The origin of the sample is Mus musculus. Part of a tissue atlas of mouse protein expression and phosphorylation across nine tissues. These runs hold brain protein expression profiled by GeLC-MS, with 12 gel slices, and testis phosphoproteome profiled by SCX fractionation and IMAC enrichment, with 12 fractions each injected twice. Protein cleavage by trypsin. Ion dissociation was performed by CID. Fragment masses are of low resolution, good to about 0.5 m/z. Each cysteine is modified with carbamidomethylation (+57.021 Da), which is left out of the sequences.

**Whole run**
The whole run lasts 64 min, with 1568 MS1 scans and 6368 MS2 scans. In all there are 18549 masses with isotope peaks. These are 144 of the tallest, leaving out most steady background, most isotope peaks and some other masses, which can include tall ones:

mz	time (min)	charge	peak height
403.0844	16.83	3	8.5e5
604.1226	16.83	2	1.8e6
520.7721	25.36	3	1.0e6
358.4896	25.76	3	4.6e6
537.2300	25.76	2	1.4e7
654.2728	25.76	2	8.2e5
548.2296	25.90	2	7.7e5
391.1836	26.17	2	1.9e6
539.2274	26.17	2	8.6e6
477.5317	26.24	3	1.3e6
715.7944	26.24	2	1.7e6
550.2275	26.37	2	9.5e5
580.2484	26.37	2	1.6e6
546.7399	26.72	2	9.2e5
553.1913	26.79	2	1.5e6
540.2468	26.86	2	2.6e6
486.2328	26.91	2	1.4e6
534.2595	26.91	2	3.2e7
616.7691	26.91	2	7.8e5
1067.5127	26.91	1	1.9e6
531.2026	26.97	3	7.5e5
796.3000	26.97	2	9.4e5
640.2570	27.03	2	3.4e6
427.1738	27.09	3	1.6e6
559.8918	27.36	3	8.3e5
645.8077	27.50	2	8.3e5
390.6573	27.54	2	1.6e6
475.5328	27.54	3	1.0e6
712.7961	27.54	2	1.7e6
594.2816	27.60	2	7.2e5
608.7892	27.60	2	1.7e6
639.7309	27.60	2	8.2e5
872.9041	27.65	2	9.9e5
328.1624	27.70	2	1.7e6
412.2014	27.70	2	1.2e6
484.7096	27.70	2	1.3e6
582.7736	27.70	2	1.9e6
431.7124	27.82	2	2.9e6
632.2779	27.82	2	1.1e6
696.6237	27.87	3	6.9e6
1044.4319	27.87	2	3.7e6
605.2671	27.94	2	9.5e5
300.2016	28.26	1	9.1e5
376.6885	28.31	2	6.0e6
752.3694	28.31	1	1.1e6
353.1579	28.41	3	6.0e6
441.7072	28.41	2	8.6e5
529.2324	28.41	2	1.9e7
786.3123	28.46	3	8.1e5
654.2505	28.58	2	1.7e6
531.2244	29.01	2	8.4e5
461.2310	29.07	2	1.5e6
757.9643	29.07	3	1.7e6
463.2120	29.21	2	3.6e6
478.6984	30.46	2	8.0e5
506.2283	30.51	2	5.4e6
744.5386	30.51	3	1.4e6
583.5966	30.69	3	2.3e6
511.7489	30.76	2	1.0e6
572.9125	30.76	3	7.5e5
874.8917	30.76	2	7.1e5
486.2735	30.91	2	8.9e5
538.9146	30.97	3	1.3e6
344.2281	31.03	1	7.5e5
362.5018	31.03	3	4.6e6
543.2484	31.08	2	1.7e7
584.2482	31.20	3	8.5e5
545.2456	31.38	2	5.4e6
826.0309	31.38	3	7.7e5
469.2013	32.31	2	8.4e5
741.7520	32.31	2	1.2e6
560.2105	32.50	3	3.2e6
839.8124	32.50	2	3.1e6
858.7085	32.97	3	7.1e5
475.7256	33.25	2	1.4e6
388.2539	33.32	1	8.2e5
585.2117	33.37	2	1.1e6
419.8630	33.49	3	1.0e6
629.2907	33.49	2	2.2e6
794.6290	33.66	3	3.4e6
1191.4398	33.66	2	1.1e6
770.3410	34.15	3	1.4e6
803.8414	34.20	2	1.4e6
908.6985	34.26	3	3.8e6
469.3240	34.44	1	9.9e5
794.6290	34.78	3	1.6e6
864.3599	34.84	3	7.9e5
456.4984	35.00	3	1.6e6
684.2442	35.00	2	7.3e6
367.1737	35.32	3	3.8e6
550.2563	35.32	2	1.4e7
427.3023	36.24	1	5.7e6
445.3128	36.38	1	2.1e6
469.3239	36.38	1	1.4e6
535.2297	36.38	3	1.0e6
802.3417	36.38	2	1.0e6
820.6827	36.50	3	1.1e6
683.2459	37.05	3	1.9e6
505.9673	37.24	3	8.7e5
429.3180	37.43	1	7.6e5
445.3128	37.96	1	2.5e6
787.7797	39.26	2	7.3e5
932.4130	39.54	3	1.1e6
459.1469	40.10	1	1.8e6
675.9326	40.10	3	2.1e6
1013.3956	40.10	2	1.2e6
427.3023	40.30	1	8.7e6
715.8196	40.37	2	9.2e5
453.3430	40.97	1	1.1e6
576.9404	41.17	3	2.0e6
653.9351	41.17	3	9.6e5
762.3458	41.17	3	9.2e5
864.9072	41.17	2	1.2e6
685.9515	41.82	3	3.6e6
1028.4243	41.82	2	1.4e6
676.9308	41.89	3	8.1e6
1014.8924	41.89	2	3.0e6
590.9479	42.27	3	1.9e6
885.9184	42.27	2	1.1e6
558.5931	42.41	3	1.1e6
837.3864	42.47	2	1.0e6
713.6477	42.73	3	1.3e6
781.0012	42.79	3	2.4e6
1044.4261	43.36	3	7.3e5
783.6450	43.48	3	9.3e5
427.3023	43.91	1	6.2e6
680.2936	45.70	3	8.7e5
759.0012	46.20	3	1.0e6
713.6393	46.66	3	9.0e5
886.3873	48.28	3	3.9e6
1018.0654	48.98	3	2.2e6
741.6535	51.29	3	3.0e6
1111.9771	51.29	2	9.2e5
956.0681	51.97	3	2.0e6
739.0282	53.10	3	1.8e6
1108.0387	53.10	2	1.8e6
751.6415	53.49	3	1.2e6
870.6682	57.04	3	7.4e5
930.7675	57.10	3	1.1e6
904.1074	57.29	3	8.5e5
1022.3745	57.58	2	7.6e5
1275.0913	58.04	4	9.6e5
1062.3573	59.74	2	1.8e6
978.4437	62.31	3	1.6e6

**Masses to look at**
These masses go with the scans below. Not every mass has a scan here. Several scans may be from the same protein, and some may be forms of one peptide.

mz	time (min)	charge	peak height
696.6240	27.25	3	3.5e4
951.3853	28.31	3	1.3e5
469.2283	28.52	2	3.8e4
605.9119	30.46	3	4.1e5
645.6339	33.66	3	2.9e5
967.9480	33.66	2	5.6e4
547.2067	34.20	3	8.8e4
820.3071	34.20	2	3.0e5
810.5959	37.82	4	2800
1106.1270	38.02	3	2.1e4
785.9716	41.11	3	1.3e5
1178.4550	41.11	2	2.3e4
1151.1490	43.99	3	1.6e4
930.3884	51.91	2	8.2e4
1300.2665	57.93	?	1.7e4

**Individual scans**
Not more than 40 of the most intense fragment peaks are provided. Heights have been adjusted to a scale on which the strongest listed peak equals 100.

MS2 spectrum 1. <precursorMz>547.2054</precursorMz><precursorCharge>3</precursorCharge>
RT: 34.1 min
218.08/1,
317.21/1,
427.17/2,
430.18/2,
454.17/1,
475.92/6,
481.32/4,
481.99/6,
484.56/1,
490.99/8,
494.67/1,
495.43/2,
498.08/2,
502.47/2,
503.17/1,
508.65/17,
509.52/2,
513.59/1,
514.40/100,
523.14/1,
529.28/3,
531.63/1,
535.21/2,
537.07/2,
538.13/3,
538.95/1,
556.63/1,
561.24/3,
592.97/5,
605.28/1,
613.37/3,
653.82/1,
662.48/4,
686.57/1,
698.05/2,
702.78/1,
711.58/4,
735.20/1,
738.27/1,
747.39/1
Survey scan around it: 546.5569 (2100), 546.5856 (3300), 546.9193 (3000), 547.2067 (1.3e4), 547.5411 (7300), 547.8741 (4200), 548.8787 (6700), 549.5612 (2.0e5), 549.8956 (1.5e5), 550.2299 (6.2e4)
Sequence: DRS[Phospho]DS[Phospho]DDQMLVAK - almost certain
Peak identities: b7-H3PO4++ at 427.17; b8-H3PO4++ at 490.99; parent-H3PO4+++ at 514.40; y5+ at 561.24; b10-H3PO4++ at 613.37

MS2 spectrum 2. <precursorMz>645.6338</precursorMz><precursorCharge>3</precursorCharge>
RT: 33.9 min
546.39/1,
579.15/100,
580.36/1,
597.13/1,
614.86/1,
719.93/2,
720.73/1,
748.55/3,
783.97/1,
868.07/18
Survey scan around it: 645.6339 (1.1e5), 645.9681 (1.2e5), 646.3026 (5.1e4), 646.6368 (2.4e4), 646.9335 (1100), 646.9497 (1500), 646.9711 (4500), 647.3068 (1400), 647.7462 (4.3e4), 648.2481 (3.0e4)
Sequence: TVPAAGPLPGRSS[Phospho]PAGS[Phospho]PR - about even or TVPAAGPLPGRS[Phospho]SPAGS[Phospho]PR - less likely or TVPAAGPLPGRS[Phospho]S[Phospho]PAGSPR - less likely
Peak identities (top candidate): y17+++ at 579.15; y14++ at 748.55; y17++ at 868.07

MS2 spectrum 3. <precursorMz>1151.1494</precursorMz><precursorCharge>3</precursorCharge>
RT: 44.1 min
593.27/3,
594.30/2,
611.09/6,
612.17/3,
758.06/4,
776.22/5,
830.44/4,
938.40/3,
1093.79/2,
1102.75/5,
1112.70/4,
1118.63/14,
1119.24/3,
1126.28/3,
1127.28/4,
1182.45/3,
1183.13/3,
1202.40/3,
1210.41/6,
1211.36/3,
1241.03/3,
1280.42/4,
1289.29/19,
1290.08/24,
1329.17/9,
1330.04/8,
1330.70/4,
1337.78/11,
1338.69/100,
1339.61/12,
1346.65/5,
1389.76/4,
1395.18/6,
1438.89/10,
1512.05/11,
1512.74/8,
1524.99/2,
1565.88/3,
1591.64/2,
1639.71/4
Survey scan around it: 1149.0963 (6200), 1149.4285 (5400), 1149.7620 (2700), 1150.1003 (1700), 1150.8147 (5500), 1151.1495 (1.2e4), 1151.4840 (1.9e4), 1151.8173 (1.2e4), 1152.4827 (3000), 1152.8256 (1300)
Sequence: AAQSAFSIPSAGGGGGPYGSQ[Deamidated]DS[Phospho]VHSS[Phospho]PEDSVGAR - about even or AAQSAFSIPSAGGGGGPYGS[Phospho]QDSVHSS[Phospho]PEDSVGAR via the M+1 peak - less likely or AAQSAFSIPSAGGGGGPYGSQDS[Phospho]VHSS[Phospho]PEDSVGAR via the M+1 peak - less likely
Peak identities (top candidate): b8+ at 776.22; y8+ at 830.44; y17++ at 938.40; parent-H3PO4+++ at 1118.63; y23++ at 1182.45; y26-H3PO4++ at 1241.03; y26++ at 1290.08; y27++ at 1338.69; y28++ at 1395.18; y29++ at 1438.89; y30++ at 1512.05

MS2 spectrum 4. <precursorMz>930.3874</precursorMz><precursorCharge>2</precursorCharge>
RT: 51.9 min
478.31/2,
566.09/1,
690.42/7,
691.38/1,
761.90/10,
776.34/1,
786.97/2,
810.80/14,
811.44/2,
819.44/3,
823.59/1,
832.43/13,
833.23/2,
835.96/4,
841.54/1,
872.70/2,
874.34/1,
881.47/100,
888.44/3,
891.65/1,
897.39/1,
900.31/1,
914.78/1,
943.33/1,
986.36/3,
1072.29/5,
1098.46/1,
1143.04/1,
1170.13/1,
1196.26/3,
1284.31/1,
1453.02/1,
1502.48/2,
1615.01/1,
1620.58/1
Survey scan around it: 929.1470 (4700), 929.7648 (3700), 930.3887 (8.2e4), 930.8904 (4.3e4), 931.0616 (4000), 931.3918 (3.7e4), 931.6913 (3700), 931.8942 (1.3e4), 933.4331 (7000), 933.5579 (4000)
Sequence: [Gln->pyro-Glu]-QKPCS[Phospho]PLS[Phospho]EPDAFLK - almost certain
Peak identities: y4+ at 478.31; y6+ at 690.42; y6+ 13C at 691.38; y13-H3PO4++ at 761.90; b7-H3PO4+ at 776.34; y13++ at 810.80; y7+ at 819.44; b7+ at 874.34; parent-H3PO4++ at 881.47; y8-H3PO4+ at 888.44; b8-H3PO4+ at 943.33; y8+ at 986.36; b9-H3PO4+ at 1072.29; b13-H3PO4+ at 1502.48

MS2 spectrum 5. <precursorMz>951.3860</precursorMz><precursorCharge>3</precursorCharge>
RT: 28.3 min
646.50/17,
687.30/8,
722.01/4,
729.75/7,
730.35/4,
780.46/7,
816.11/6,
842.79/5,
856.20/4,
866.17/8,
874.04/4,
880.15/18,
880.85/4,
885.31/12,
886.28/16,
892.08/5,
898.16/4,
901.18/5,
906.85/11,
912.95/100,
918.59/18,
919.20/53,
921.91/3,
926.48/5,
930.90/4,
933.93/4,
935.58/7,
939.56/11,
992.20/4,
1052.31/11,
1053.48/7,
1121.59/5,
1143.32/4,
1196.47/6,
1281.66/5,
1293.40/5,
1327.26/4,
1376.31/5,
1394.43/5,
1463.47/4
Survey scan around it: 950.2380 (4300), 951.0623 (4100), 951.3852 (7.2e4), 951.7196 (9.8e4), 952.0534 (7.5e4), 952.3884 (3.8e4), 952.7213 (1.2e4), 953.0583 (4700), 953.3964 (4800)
Sequence: AKPAAQS[Phospho]EEETATS[Phospho]PAAS[Phospho]PTPQSAER - more likely than not
Peak identities: y12++ at 646.50; y6+ at 687.30; y13++ at 729.75; b16-H2O++ at 856.20; y16++ at 866.17; y8+ at 885.31; parent-H3PO4+++ at 919.20; y17++ at 930.90; b9+ at 992.20; y9+ at 1052.31; y9+ 13C at 1053.48; y20++ at 1143.32; b12+ at 1293.40; b13+ at 1394.43; b14-H3PO4+ at 1463.47

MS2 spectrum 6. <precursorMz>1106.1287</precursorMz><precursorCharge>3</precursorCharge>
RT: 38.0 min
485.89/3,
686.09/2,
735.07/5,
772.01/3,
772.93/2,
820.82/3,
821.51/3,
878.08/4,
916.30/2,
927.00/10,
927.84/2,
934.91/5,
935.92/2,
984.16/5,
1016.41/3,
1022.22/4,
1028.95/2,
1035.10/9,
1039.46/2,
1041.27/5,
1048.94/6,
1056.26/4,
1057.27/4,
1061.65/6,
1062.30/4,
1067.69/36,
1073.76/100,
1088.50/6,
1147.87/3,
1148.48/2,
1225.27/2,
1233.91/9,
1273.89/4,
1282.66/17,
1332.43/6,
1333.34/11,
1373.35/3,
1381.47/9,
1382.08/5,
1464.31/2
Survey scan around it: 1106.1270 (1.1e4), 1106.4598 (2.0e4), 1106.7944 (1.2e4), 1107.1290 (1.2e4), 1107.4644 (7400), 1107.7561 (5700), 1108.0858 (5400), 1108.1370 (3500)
Sequence: GDGGST[Phospho]PTPGDSLQNPDTASEALSEPES[Phospho]QRR - less likely or GDGGS[Phospho]TPTPGDSLQNPDTASEALSEPES[Phospho]QRR - less likely or GDGGST[Phospho]PTPGDSLQNPDTAS[Phospho]EALSEPESQRR - less likely or GDGGST[Phospho]PTPGDSLQNPDTASEALS[Phospho]EPESQRR - less likely
Peak identities (top candidate): y8-H3PO4++ at 485.89; y12-H3PO4++ at 686.09; y14++ at 820.82; y16++ at 927.00; y17-H3PO4++ at 934.91; b11+ at 1022.22; parent-H3PO4+++ at 1073.76; y20++ at 1147.87; y22++ at 1233.91; y23++ at 1282.66; y24++ or b14-NH3+ at 1333.34; y11+ at 1381.47; b15+ at 1464.31

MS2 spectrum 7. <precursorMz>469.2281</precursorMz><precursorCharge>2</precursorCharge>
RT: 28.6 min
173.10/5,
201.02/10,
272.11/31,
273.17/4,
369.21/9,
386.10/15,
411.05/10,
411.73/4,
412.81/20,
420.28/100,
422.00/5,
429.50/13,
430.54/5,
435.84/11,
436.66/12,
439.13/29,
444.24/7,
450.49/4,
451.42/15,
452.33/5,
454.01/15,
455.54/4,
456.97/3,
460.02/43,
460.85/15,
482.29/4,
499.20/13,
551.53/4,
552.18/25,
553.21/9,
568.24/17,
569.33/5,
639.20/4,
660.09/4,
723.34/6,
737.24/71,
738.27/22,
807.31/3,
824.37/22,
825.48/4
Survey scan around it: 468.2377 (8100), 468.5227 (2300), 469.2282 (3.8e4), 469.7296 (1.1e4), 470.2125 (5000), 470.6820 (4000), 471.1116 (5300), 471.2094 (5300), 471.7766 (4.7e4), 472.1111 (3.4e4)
Sequence: ISGQLS[Phospho]PR - almost certain
Peak identities: a2+ at 173.10; b2+ at 201.02; y2+ at 272.11; y6++ at 369.21; b4+ at 386.10; y7++ at 412.81; parent-H3PO4++ at 420.28; y3-NH3+ at 422.00; y3+ at 439.13; parent-H2O++ at 460.02; b5-NH3+ at 482.29; b5+ at 499.20; y4+ at 552.18; y4+ 13C at 553.21; b6-H3PO4+ at 568.24; b6-H3PO4+ 13C at 569.33; y6-H3PO4+ at 639.20; y6+ at 737.24; y6+ 13C at 738.27; y7-NH3+ at 807.31; y7+ at 824.37; y7+ 13C at 825.48

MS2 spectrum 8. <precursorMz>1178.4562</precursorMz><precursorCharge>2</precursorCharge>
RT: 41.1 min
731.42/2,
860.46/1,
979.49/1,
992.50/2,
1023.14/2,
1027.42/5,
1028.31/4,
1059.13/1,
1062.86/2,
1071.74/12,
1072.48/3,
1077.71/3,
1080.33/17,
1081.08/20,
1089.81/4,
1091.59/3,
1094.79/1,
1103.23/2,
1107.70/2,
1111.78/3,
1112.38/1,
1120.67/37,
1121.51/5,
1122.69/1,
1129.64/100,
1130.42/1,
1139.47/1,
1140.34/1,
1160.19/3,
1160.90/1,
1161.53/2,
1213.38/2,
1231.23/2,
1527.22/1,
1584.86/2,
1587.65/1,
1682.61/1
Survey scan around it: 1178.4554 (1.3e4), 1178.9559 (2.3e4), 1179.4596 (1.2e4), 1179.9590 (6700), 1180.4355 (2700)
Sequence: DSGNWDTS[Phospho]GSELS[Phospho]EGELEKR - less likely or DSGNWDTSGS[Phospho]ELS[Phospho]EGELEKR - less likely or DSGNWDT[Phospho]SGSELS[Phospho]EGELEKR - less likely or DS[Phospho]GNWDTSGSELS[Phospho]EGELEKR - less likely
Peak identities (top candidate): y6+ at 731.42; y7+ at 860.46; y8+ at 1027.42; y8+ 13C at 1028.31; y19-H3PO4++ at 1071.74; y18++ at 1077.71; b19++ at 1091.59; y19++ at 1120.67; parent-H3PO4++ at 1129.64

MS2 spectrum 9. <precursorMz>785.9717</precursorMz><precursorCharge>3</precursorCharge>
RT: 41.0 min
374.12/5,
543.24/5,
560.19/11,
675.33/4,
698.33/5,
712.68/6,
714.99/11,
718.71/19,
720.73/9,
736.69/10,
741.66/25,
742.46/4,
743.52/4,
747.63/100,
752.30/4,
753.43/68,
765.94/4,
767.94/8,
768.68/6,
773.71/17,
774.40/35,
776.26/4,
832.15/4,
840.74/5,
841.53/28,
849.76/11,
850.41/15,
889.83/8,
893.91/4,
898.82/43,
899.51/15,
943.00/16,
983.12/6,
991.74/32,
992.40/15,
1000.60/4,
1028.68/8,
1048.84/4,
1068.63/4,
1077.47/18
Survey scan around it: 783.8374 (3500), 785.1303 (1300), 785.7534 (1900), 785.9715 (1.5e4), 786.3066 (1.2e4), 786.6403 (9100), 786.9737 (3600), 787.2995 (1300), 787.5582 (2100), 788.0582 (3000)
Sequence: DSGNWDTSGS[Phospho]ELS[Phospho]EGELEKR - highly likely
Peak identities: b4+ at 374.12; b5-NH3+ at 543.24; b5+ at 560.19; b6+ at 675.33; y12-H3PO4++ at 698.33; y11++ or y18+++ at 718.71; y12++ or y19+++ at 747.63; parent-H3PO4+++ at 753.43; b7+ at 776.26; y14++ at 841.53; y15-H3PO4++ at 849.76; y15-H2O++ at 889.83; y15++ at 898.82; y16-H3PO4++ at 943.00; y16++ at 991.74; y18-H3PO4++ at 1028.68; y17++ at 1048.84; y18++ at 1077.47

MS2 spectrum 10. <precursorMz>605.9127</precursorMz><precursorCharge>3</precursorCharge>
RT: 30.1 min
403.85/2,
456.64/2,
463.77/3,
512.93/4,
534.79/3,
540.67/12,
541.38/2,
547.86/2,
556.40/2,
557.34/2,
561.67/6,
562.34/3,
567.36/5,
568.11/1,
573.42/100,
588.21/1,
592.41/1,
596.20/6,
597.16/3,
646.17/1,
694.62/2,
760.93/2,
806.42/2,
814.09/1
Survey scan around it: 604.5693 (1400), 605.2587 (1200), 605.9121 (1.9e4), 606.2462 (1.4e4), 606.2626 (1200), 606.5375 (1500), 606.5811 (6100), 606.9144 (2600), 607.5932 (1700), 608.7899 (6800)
Sequence: S[Phospho]QSRS[Phospho]HS[Phospho]PLPAPPSK - less likely or S[Phospho]QS[Phospho]RSHS[Phospho]PLPAPPSK - less likely or SQS[Phospho]RS[Phospho]HS[Phospho]PLPAPPSK - less likely or S[Phospho]QS[Phospho]RS[Phospho]HSPLPAPPSK - less likely
Peak identities (top candidate): y8++ at 403.85; b7-H3PO4++ at 456.64; b9-H3PO4++ at 561.67; parent-H3PO4+++ at 573.42; y6+ at 596.20; y6+ 13C at 597.16

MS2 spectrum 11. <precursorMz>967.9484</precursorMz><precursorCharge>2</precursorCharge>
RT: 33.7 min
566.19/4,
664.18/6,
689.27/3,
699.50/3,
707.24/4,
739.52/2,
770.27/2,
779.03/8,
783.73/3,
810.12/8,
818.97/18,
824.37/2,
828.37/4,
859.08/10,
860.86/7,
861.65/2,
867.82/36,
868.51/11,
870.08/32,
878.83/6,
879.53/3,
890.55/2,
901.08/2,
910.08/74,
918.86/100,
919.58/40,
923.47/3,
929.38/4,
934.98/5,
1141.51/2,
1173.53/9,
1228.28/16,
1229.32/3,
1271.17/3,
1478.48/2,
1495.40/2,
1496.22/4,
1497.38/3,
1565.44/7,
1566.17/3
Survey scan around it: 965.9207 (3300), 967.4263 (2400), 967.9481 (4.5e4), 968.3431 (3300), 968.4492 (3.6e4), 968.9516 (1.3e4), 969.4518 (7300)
Sequence: TVPAAGPLPGRSS[Phospho]PAGS[Phospho]PR - more likely than not or TVPAAGPLPGRS[Phospho]SPAGS[Phospho]PR - less likely
Peak identities (top candidate): y6+ at 664.18; b8-H2O+ at 689.27; b8+ at 707.24; y17-H3PO4++ or y16++ at 818.97; y17-H2O++ at 859.08; y17++ at 867.82; y18-H3PO4++ at 868.51; y8-NH3+ at 901.08; parent-H3PO4++ at 918.86; b13-H3PO4+ at 1173.53; y11+ at 1228.28; y11+ 13C at 1229.32; y14+ at 1495.40; b17-H3PO4+ at 1565.44

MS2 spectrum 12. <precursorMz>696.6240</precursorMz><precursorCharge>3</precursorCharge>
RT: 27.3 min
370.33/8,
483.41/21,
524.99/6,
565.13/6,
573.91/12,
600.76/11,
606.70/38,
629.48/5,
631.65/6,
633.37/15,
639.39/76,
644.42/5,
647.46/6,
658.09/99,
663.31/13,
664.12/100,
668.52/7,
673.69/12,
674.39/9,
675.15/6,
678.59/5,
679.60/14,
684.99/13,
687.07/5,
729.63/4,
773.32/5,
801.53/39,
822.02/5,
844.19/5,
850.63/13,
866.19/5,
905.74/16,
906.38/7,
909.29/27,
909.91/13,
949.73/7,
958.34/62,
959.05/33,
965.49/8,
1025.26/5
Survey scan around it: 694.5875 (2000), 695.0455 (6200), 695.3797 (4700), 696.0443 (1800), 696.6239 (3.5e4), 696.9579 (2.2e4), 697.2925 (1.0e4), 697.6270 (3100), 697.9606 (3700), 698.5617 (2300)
Sequence: TASEGS[Phospho]EAET[Phospho]PEAPKQPAK - highly likely
Peak identities: y7++ at 370.33; y9++ at 483.41; y10-H3PO4++ at 524.99; y10++ at 573.91; y11-H2O++ at 629.48; y17+++ at 639.39; b7-H3PO4+ at 644.42; y18+++ at 663.31; parent-H3PO4+++ at 664.12; y6+ at 668.52; y12++ at 673.69; y15-H3PO4++ at 801.53; y14++ at 822.02; b9-H3PO4+ at 844.19; y15++ at 850.63; y16-H3PO4++ at 866.19; y17-H3PO4++ at 909.29; y17++ at 958.34; y9+ at 965.49; b10-H3PO4+ at 1025.26

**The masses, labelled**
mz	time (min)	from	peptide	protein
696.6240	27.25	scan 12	TASEGS[Phospho]EAET[Phospho]PEAPKQPAK	Larp7
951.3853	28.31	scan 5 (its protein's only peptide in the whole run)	AKPAAQS[Phospho]EEETATS[Phospho]PAAS[Phospho]PTPQSAER (uncertain)	Eif3b, if the peptide is right (rests on one peptide)
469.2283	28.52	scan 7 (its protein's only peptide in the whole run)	ISGQLS[Phospho]PR	Dcaf15 (rests on one peptide)
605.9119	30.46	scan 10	S[Phospho]QSRS[Phospho]HS[Phospho]PLPAPPSK (only a guess)	Srsf6, if the peptide is right
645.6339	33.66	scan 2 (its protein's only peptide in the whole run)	TVPAAGPLPGRSS[Phospho]PAGS[Phospho]PR (site uncertain)	Pak6 (rests on one peptide)
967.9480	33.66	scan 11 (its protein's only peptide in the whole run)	TVPAAGPLPGRSS[Phospho]PAGS[Phospho]PR (site uncertain)	Pak6 (rests on one peptide)
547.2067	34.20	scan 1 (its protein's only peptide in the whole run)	DRS[Phospho]DS[Phospho]DDQMLVAK	Gpatch2 (rests on one peptide)
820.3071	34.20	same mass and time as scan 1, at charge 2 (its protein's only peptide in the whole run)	DRS[Phospho]DS[Phospho]DDQMLVAK	Gpatch2 (rests on one peptide)
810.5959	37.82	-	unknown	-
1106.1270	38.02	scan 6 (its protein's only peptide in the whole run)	GDGGST[Phospho]PTPGDSLQNPDTASEALSEPES[Phospho]QRR (only a guess)	Miga2, if the peptide is right (rests on one peptide)
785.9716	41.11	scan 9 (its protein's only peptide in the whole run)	DSGNWDTSGS[Phospho]ELS[Phospho]EGELEKR	Prpf40a (rests on one peptide)
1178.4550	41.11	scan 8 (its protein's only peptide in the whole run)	DSGNWDTS[Phospho]GSELS[Phospho]EGELEKR (site uncertain)	Prpf40a (rests on one peptide)
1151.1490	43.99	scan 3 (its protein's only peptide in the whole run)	AAQSAFSIPSAGGGGGPYGSQ[Deamidated]DS[Phospho]VHSS[Phospho]PEDSVGAR (uncertain)	Znrf2, if the peptide is right (rests on one peptide)
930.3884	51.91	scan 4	[Gln->pyro-Glu]-QKPCS[Phospho]PLS[Phospho]EPDAFLK	Znf318
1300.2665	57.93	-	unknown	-